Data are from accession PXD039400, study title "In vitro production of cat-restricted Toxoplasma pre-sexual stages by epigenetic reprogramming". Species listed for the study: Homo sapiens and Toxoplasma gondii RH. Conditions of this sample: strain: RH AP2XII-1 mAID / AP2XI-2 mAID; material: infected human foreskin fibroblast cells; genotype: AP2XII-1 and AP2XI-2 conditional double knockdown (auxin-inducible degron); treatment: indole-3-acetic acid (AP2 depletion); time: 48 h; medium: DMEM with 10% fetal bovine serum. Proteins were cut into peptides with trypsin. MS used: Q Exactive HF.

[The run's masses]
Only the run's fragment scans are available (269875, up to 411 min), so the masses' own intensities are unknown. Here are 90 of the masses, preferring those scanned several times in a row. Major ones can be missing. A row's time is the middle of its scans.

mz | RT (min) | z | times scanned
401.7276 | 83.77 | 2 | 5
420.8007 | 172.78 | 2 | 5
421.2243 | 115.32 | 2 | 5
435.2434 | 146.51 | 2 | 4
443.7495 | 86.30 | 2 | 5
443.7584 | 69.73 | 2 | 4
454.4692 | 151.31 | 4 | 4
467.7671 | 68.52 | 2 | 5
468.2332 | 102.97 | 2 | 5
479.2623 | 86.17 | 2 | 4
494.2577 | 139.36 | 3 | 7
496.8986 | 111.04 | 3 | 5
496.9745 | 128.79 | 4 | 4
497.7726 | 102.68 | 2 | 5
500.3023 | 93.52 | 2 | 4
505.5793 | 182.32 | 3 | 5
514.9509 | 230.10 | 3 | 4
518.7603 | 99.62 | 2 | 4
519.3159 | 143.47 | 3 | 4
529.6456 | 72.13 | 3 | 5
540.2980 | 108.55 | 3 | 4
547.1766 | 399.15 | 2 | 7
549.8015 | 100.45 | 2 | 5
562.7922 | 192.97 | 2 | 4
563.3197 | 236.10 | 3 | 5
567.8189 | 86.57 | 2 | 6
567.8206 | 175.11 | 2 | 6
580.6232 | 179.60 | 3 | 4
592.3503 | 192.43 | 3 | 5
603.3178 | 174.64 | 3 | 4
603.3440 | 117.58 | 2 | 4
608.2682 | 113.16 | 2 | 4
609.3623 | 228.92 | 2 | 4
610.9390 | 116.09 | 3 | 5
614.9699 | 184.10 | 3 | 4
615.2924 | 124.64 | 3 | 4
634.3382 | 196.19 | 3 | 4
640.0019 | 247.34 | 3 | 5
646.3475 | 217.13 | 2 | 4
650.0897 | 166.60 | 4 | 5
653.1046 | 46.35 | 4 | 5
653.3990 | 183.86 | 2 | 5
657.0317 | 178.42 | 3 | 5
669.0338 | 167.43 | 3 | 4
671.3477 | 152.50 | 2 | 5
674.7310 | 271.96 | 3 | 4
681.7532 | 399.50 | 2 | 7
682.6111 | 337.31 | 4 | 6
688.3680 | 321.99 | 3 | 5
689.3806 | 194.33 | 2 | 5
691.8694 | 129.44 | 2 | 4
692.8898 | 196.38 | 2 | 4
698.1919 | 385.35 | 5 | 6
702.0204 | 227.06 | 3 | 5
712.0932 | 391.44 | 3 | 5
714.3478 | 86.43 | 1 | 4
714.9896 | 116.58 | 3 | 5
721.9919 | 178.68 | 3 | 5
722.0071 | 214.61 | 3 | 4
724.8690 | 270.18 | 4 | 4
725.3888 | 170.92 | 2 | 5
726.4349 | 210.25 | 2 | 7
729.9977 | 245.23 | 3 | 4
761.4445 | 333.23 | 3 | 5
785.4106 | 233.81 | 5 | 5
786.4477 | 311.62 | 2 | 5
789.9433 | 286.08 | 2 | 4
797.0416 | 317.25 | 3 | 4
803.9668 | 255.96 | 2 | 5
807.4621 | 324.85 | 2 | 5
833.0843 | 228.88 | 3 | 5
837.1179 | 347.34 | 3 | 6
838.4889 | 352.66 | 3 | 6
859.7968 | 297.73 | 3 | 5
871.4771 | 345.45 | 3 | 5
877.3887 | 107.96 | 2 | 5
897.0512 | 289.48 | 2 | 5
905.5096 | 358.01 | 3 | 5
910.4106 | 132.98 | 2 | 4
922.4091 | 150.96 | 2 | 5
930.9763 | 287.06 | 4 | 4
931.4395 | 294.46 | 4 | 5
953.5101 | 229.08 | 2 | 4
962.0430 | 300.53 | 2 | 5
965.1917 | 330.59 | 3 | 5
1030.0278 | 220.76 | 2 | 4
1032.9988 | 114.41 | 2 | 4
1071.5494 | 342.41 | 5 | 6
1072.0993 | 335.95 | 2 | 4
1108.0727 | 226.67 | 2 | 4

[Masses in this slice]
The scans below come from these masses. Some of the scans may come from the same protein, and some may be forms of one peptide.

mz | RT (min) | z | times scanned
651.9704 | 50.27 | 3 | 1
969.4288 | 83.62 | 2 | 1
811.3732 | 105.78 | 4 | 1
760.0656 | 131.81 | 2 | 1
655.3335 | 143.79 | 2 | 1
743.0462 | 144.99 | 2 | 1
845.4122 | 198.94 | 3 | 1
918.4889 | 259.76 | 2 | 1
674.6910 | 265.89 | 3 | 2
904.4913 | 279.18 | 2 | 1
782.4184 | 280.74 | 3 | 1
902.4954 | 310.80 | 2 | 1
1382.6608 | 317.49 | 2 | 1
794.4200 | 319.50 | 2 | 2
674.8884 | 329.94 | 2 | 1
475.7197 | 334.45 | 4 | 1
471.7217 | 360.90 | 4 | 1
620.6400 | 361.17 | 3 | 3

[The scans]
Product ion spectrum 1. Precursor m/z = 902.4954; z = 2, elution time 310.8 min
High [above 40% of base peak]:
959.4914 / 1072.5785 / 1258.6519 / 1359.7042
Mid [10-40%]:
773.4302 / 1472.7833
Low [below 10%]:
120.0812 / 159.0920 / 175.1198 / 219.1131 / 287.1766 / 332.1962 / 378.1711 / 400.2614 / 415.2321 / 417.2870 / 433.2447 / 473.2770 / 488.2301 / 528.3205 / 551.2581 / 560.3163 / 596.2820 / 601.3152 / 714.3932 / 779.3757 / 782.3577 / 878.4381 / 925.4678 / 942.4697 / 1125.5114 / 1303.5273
Assignments:
mz,ion
1359.7042,y(12)
959.4914,y(9)
1072.5785,y(10)
1258.6519,y(11)
1472.7833,y(13)
773.4302,y(7)
332.1962,b(3)
560.3163,y(5)
219.1131,b(2)
942.4697,y(9)-NH3
714.3932,b(6)-H2O
159.0920,immonium W
473.2770,y(4)
120.0812,immonium F
528.3205,b(5)-H2O
175.1198,y(1)
ID: FALITWIGENVSGLQR (very high)

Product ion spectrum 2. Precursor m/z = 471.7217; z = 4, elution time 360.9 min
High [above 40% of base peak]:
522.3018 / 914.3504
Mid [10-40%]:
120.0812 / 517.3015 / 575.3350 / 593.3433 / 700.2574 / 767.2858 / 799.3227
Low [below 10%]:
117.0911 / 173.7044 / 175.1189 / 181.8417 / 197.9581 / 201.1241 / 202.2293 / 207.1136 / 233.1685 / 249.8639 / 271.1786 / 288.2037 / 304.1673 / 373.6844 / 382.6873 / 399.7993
Assignments:
mz,ion
914.3504,b(8)
522.3018,y(4)
799.3227,b(7)
120.0812,immonium F
593.3433,y(5)
700.2574,b(6)
575.3350,y(5)-H2O
288.2037,y(2)
271.1786,y(2)-NH3
304.1673,b(3)
175.1189,y(1)
ID: FGVEQDVDMVFASFIR with an aluminium ion in place of three protons (+23.958 Da) (unlocalised) (high)

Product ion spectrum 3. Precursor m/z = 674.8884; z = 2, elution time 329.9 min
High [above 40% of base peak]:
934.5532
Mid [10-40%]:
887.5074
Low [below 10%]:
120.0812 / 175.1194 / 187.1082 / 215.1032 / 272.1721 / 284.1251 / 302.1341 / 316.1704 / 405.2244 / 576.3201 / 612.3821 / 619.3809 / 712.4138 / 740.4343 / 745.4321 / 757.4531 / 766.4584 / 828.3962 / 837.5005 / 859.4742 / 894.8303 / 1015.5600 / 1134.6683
Assignments:
mz,ion
934.5532,y(8)
1134.6683,y(10)
284.1251,b(3)-H2O
766.4584,y(6)
837.5005,y(7)
120.0812,immonium F
187.1082,a(2)
215.1032,b(2)
175.1194,y(1)
302.1341,b(3)
576.3201,internal PAFFL
ID: DVSIPAFFLALR (very high)
Probable co-eluting peptide: HPVAPPLFFQFQNLIPR (3+, m/z 674.38): y(2) 272.1721, b(4) 405.2244, y(5) 612.3821, b(7) 712.4138, y(7) 887.5074

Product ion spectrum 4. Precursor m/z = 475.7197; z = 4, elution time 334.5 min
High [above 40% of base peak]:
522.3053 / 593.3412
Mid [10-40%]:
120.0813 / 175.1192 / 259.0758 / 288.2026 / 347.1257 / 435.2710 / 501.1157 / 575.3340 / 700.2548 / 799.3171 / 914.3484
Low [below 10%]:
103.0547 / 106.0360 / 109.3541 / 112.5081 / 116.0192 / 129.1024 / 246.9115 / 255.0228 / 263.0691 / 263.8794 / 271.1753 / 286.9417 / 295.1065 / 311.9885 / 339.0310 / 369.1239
Compared with scan 2, this peptide measures about 15.99 Da heavier. Shared peaks include scan 2's b(6), b(7), b(8), y(1), y(2), y(4) and y(5).
Assignments:
mz,ion
522.3053,y(4)
593.3412,y(5)
120.0813,immonium F
700.2548,b(6)
914.3484,b(8)
799.3171,b(7)
435.2710,y(3)
575.3340,y(5)-H2O
175.1192,y(1)
288.2026,y(2)
263.0691,internal DM[+15.9949]
271.1753,y(2)-NH3
ID: FGVEQDVDM[+15.9949]VFASFIR with an aluminium ion in place of three protons (+23.958 Da); the site is not settled (high)

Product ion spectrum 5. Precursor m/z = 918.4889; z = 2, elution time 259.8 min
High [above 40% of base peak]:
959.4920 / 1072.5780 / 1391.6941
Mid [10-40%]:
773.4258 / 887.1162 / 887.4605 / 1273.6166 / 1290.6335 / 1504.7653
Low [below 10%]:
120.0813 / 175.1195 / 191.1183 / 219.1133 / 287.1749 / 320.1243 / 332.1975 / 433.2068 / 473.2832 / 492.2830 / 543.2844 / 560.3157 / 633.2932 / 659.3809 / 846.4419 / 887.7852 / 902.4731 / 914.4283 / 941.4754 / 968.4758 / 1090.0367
Against scan 1, this peptide measures about 31.99 Da heavier. The peaks in common include scan 1's b(2), b(3), y(1), y(4), y(5), y(7), y(9) and y(10). Moved by the same mass: scan 1's y(11) to 1290.6335, y(12) to 1391.6941, y(13) to 1504.7653.
Assignments:
mz,ion
1391.6941,y(12)
959.4920,y(9)
1072.5780,y(10)
1273.6166,y(11)-NH3
1504.7653,y(13)
1290.6335,y(11)
773.4258,y(7)
902.4731,y(8)
332.1975,b(3)
560.3157,y(5)
219.1133,b(2)
473.2832,y(4)
941.4754,y(9)-H2O
659.3809,y(6)
543.2844,y(5)-NH3
120.0813,immonium F
320.1243,internal TW[+31.9898]
433.2068,internal ITW[+31.9898]
175.1195,y(1)
191.1183,a(2)
ID: FALITW[+31.9898]IGENVSGLQR (high)

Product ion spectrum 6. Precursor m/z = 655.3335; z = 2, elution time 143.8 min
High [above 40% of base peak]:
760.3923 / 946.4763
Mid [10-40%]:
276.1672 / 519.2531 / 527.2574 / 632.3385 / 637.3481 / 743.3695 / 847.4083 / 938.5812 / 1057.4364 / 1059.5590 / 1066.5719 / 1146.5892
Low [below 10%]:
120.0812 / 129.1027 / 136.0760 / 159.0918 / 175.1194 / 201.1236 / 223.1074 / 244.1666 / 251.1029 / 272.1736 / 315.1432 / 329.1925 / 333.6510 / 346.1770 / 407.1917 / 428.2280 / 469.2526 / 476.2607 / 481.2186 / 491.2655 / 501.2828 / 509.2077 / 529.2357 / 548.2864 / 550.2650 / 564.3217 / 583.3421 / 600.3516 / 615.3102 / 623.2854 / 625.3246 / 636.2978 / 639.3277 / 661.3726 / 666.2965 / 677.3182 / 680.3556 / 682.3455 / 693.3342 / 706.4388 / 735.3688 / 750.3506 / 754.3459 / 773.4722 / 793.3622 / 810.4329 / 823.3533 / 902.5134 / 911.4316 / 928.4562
Assignments:
mz,ion
946.4763,y(8)
760.3923,y(7)
632.3385,y(6)
519.2531,y(5)
276.1672,y(2)
743.3695,y(7)-NH3
1146.5892,y(10)
1059.5590,y(9)
136.0760,immonium Y
928.4562,y(8)-H2O
159.0918,immonium W
175.1194,y(1)
346.1770,b(3)-H2O
550.2650,b(4)
251.1029,b(2)
315.1432,internal WQ
201.1236,internal SI
223.1074,a(2)
615.3102,y(6)-NH3
428.2280,internal IWQ
ID: YSIWQLGADTR (very high)

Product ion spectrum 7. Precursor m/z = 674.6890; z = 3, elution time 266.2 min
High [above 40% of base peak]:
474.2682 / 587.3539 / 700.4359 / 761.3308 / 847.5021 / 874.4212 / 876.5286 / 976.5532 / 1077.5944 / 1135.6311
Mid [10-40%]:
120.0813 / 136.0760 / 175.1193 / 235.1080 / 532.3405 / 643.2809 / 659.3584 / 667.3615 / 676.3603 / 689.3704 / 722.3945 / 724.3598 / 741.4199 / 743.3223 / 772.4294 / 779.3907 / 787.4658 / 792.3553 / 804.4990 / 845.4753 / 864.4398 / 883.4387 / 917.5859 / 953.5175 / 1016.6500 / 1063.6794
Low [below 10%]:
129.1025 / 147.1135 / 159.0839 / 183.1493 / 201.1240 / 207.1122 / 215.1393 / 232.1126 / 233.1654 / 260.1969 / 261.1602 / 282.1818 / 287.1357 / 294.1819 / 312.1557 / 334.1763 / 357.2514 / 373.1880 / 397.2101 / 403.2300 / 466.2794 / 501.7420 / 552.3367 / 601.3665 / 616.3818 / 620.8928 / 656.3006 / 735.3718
Assignments:
mz,ion
847.5021,y(7)
587.3539,y(5)
1077.5944,y(9)
976.5532,y(8)
700.4359,y(6)
474.2682,y(4)
874.4212,b(8)
761.3308,b(7)
120.0813,immonium F
175.1193,y(1)
743.3223,b(7)-H2O
403.2300,y(3)
294.1819,y(5)^2
233.1654,internal FL-CO
261.1602,internal FL
287.1357,y(2)-NH3
ID: TGKDETELATEFLLAVER (very high)

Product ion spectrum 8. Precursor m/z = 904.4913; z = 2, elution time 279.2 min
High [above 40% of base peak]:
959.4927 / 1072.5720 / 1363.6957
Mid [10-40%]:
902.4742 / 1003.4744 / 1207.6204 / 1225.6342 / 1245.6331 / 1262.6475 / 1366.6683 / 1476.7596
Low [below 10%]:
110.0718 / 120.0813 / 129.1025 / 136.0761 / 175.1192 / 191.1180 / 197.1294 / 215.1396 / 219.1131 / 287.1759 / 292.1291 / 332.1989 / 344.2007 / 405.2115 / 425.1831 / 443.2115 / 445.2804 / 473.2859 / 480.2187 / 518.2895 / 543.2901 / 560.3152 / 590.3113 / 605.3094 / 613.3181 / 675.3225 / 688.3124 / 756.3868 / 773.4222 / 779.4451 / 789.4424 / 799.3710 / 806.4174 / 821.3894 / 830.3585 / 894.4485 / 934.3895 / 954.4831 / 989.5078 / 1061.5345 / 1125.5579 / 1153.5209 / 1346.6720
Compared with scan 1, the neutral mass is about 3.99 Da heavier. Recurring here: scan 1's b(2), b(3), y(1), y(4), y(5), y(7), y(9) and y(10). Shifted by that mass: scan 1's y(11) to 1262.6475, y(12) to 1363.6957.
Assignments:
mz,ion
1363.6957,y(12)
959.4927,y(9)
1072.5720,y(10)
1262.6475,y(11)
1245.6331,y(11)-NH3
902.4742,y(8)
332.1989,b(3)
1346.6720,y(12)-NH3
773.4222,y(7)
219.1131,b(2)
560.3152,y(5)
473.2859,y(4)
120.0813,immonium F
175.1192,y(1)
543.2901,y(5)-NH3
197.1294,internal IT-H2O
445.2804,b(4)
215.1396,internal IT
292.1291,internal TW[+3.9949]
191.1180,a(2)
405.2115,internal ITW[+3.9949]
ID: FALITW[+3.9949]IGENVSGLQR (high)

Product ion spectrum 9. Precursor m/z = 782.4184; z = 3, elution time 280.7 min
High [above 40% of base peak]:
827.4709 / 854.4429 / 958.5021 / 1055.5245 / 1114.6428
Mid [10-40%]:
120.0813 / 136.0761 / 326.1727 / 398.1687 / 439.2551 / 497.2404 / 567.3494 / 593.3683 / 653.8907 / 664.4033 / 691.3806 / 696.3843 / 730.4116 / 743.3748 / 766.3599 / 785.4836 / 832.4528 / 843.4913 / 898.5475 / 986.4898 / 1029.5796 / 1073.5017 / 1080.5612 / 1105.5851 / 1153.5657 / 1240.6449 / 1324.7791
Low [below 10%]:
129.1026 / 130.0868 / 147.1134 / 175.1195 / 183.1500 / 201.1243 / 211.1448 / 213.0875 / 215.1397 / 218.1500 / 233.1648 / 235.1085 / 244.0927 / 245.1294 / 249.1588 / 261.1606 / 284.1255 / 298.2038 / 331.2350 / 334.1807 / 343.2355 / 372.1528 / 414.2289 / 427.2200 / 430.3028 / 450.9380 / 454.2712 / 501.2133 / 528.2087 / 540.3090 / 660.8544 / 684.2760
Assignments:
mz,ion
827.4709,y(7)
958.5021,y(8)
1055.5245,b(18)-H2O^2
843.4913,b(7)
1105.5851,y(9)
1240.6449,b(11)
664.4033,y(6)
398.1687,internal YAY
593.3683,y(5)
730.4116,b(6)
439.2551,internal PLDL
326.1727,internal PLD
120.0813,immonium F
497.2404,internal YAYV
136.0761,immonium Y
331.2350,y(3)
129.1026,y(1)-H2O
213.0875,internal PD
249.1588,a(2)
183.1500,internal PL-CO
430.3028,y(4)
284.1255,internal PDA
218.1500,y(2)
147.1134,y(1)
211.1448,internal PL
414.2289,y(7)^2
235.1085,internal YA
130.0868,y(1)-NH3
201.1243,y(2)-NH3
ID: YIKPLDLPDANFMYAYVIAK (very high)

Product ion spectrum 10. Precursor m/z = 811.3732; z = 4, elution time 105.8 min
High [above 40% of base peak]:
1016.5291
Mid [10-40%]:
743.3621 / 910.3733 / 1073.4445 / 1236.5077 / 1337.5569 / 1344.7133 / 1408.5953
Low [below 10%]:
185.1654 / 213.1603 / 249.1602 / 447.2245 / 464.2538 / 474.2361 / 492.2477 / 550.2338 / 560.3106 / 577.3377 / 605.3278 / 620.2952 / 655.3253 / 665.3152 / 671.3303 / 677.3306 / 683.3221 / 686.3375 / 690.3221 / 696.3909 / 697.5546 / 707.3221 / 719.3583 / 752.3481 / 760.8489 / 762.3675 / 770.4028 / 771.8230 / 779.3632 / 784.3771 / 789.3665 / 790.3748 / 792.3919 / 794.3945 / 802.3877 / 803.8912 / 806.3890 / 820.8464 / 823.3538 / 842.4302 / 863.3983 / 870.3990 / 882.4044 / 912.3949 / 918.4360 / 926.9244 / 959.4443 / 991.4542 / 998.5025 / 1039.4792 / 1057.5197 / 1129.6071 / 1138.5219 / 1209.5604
Assignments:
mz,ion
743.3621,y(6)
1057.5197,y(9)
842.4302,y(7)
686.3375,y(5)
820.8464,b(13)^2
926.9244,b(15)^2
ID: DEHEHTYQDKEEVVLWM[+15.9949]NTVGPYHNR (high); alternatively DEHEHTYQDKEEVVLW[+15.9949]MNTVGPYHNR (very low)
The site of the modification is ambiguous.

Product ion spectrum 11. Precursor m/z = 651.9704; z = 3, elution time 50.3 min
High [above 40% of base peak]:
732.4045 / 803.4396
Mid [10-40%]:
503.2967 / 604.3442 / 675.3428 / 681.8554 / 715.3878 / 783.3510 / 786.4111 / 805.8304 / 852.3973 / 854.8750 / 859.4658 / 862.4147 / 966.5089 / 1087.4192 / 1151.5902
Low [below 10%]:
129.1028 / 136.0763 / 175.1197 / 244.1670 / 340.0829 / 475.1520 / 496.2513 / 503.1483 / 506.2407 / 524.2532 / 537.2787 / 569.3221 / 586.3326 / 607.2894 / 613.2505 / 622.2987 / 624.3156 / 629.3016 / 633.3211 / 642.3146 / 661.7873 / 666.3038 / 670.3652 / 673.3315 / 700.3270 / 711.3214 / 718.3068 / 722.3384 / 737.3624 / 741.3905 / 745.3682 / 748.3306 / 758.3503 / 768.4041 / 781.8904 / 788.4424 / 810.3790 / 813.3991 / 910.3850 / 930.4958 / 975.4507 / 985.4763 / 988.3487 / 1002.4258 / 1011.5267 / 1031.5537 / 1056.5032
Assignments:
mz,ion
1056.5032,y(10)
175.1197,y(1)
741.3905,y(7)
985.4763,y(9)
670.3652,y(6)
136.0763,immonium Y
569.3221,y(5)
ID: AVGGYM[+15.9949]NGEAEDATSLHGR picked at isotope +3 (low); alternatively AVGGYM[+15.9949]N[+0.9840]GEAEDATSLHGR picked at isotope +2 (very low)
Either deamidation, or the instrument picked a heavier isotope.

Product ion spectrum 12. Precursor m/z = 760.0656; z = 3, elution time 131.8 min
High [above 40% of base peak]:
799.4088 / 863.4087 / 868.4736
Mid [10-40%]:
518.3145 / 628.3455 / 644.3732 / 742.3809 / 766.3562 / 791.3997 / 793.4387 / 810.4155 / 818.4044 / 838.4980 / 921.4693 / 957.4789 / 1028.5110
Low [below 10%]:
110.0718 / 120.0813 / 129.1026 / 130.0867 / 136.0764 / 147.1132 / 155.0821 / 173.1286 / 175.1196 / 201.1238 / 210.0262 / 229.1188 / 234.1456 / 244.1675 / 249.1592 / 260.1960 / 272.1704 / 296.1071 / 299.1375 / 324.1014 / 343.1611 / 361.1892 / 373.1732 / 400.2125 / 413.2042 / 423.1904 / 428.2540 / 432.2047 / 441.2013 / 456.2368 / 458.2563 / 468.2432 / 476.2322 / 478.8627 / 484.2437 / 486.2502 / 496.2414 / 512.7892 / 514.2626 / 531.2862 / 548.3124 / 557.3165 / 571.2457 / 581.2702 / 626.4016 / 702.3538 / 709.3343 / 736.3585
Assignments: -
ID: no confident match

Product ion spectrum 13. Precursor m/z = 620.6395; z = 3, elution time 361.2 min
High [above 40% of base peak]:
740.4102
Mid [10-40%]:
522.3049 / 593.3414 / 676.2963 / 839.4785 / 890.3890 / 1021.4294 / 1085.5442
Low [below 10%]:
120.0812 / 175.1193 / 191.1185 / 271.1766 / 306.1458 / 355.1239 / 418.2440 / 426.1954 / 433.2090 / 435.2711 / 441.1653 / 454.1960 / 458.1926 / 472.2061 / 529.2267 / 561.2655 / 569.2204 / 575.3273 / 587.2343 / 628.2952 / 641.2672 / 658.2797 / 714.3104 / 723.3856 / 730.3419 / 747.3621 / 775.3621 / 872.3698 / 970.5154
Compared with scan 2, this peptide measures about 23.96 Da lighter. The peaks in common include that scan's y(1), y(4) and y(5). Shifted by that mass: scan 2's b(6) to 676.2963, b(7) to 775.3621, b(8) to 890.3890.
Assignments:
mz,ion
740.4102,y(6)
593.3414,y(5)
890.3890,b(8)
839.4785,y(7)
522.3049,y(4)
676.2963,b(6)
1085.5442,y(9)
1021.4294,b(9)
970.5154,y(8)
775.3621,b(7)
723.3856,y(6)-NH3
658.2797,b(6)-H2O
561.2655,b(5)
435.2711,y(3)
120.0812,immonium F
575.3273,y(5)-H2O
433.2090,b(4)
271.1766,y(2)-NH3
175.1193,y(1)
418.2440,y(3)-NH3
306.1458,internal FAS
472.2061,internal VEQD
ID: FGVEQDVDMVFASFIR (very high)

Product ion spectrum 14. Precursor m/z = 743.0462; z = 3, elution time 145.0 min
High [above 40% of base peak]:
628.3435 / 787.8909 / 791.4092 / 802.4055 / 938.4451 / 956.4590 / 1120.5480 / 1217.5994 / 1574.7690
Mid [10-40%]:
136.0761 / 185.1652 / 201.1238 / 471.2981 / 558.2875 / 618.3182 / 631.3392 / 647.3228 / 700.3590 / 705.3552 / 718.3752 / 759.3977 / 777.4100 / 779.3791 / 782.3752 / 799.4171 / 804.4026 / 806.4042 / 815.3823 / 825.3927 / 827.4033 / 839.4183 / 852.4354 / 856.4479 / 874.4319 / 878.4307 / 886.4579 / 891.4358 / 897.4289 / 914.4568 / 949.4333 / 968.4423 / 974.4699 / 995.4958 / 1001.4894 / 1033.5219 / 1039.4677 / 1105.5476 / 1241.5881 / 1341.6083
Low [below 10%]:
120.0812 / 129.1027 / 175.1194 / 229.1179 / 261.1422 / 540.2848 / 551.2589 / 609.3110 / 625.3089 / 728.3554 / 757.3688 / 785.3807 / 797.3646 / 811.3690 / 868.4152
Assignments:
mz,ion
1217.5994,y(11)
1574.7690,y(14)
787.8909,y(14)^2
1120.5480,y(10)
700.3590,y(6)
799.4171,y(7)
1033.5219,y(9)
779.3791,y(14)-NH3^2
886.4579,y(8)
136.0761,immonium Y
705.3552,y(19)^3
175.1194,y(1)
609.3110,y(11)^2
120.0812,immonium F
ID: IPENAKPPYPSFSVGWQGPR (high)

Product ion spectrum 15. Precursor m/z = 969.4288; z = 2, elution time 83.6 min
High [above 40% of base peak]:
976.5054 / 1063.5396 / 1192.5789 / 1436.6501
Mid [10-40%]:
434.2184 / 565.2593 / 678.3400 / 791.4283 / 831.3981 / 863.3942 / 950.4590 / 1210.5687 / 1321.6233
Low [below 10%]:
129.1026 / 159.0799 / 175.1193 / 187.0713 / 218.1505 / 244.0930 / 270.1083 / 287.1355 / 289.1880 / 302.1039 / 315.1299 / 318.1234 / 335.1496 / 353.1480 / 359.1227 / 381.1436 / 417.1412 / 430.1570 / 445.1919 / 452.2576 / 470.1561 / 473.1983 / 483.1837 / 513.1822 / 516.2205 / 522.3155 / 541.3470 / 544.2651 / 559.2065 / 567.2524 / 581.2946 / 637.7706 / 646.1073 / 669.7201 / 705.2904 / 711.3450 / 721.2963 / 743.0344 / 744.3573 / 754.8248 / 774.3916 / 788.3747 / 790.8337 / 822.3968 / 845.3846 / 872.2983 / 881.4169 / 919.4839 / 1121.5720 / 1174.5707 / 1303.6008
Assignments:
mz,ion
1063.5396,y(9)
1436.6501,y(12)
1192.5789,y(10)
976.5054,y(8)
1321.6233,y(11)
565.2593,y(4)
791.4283,y(6)
678.3400,y(5)
434.2184,y(3)
919.4839,y(7)
1174.5707,y(10)-H2O
335.1496,y(2)
244.0930,internal GGE
175.1193,y(1)
187.0713,b(2)
315.1299,b(4)
359.1227,internal GGED
318.1234,y(2)-NH3
483.1837,b(6)-H2O
287.1355,a(4)
ID: GEAGGEDEESGQLLMVC[+57.0215]R picked at isotope +1 (very high)

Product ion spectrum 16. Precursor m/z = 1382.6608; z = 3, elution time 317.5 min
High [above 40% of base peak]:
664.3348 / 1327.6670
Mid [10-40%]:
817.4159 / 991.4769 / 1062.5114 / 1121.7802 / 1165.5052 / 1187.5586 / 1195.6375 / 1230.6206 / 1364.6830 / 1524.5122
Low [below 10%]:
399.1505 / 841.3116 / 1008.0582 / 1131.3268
Assignments: -
ID: not identified

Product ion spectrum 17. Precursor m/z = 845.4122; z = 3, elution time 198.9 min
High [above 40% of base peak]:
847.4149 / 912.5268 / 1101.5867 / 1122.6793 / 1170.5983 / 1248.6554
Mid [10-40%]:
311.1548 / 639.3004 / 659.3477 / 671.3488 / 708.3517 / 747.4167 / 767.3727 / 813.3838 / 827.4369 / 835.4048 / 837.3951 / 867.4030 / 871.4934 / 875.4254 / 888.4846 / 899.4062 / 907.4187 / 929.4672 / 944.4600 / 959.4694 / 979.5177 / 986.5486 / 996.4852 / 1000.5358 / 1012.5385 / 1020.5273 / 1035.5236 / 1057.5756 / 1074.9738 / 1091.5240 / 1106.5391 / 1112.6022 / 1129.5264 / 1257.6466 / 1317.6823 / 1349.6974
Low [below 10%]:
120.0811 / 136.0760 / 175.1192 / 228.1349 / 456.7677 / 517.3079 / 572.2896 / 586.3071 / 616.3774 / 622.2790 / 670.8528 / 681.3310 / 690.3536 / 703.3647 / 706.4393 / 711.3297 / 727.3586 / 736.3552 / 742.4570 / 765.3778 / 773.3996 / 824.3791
Assignments: -
ID: not identified

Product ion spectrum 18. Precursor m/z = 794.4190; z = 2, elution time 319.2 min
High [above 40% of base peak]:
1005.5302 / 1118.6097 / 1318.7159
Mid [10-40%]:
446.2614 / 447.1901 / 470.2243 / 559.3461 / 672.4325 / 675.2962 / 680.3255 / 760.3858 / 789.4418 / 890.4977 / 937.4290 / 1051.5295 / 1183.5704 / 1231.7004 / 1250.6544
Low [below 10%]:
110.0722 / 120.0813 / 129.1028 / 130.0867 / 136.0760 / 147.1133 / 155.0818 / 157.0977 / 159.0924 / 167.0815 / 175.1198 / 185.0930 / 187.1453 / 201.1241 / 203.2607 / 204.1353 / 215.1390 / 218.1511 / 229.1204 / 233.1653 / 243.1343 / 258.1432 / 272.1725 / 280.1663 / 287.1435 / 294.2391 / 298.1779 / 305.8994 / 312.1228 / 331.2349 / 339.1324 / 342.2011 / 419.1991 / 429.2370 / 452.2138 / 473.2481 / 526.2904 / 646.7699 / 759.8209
Assignments:
mz,ion
1005.5302,y(9)
1118.6097,y(10)
1318.7159,y(12)
1231.7004,y(11)
559.3461,y(5)
890.4977,y(8)
446.2614,y(4)
672.4325,y(6)
470.2243,b(5)
447.1901,internal LDSM
680.3255,b(7)-H2O
298.1779,internal PSL
452.2138,b(5)-H2O
526.2904,internal PSLLD
280.1663,internal PSL-H2O
185.0930,internal PS
339.1324,b(4)-H2O
331.2349,y(3)
201.1241,y(2)-NH3
167.0815,internal PS-H2O
147.1133,y(1)
429.2370,y(4)-NH3
129.1028,y(1)-H2O
342.2011,internal LLD
157.0977,internal PS-CO
218.1511,y(2)
229.1204,internal LD
130.0867,y(1)-NH3
ID: GDPSLLDSMILDLAK (very high)

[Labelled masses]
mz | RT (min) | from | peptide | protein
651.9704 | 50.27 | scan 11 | AVGGYM[+15.9949]NGEAEDATSLHGR picked at isotope +3 (uncertain) | RRM domain-containing protein (A0A7J6K7D6), if the peptide is right
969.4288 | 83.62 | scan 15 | GEAGGEDEESGQLLMVC[+57.0215]R picked at isotope +1 | RRM domain-containing protein (A0A7J6K7D6)
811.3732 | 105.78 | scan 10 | DEHEHTYQDKEEVVLWM[+15.9949]NTVGPYHNR (site uncertain) | TM9SF3
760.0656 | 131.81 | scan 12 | not assigned | -
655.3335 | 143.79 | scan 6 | YSIWQLGADTR | RRM domain-containing protein (A0A7J6K7D6)
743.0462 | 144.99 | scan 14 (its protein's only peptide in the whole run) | IPENAKPPYPSFSVGWQGPR | SAG-related sequence SRS33 (A0A125YFH3) (rests on one peptide)
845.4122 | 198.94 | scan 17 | not assigned | -
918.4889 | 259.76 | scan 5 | FALITW[+31.9898]IGENVSGLQR | COTL1
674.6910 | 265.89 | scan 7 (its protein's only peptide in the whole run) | TGKDETELATEFLLAVER | Uncharacterized protein (A0A0F7V7Y6) (rests on one peptide)
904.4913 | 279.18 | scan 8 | FALITW[+3.9949]IGENVSGLQR | COTL1
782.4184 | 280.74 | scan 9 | YIKPLDLPDANFMYAYVIAK | RRM domain-containing protein (A0A7J6K7D6)
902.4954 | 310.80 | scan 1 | FALITWIGENVSGLQR | COTL1
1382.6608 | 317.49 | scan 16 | not assigned | -
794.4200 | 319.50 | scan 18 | GDPSLLDSMILDLAK | RRM domain-containing protein (A0A7J6K7D6)
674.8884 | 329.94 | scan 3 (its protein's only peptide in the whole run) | DVSIPAFFLALR | Prenylcysteine lyase protein (A0A125YL19) (rests on one peptide)
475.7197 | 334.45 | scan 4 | FGVEQDVDM[+15.9949]VFASFIR plus an aluminium ion in place of three protons (+23.958 Da), site not determined | PKM
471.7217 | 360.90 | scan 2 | FGVEQDVDMVFASFIR with an aluminium ion in place of three protons (+23.958 Da); the site is not settled | PKM
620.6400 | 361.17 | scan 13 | FGVEQDVDMVFASFIR | PKM

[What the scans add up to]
- Scans 6, 9, 15 and 18: 4 peptides of RRM domain-containing protein (TGRH88_033340, A0A7J6K7D6, Toxoplasma gondii). These scans cover residues 1520-1534, 1975-1992, 2055-2065 and 2103-2122 of its 2122 residues. Scan 11 may belong here too.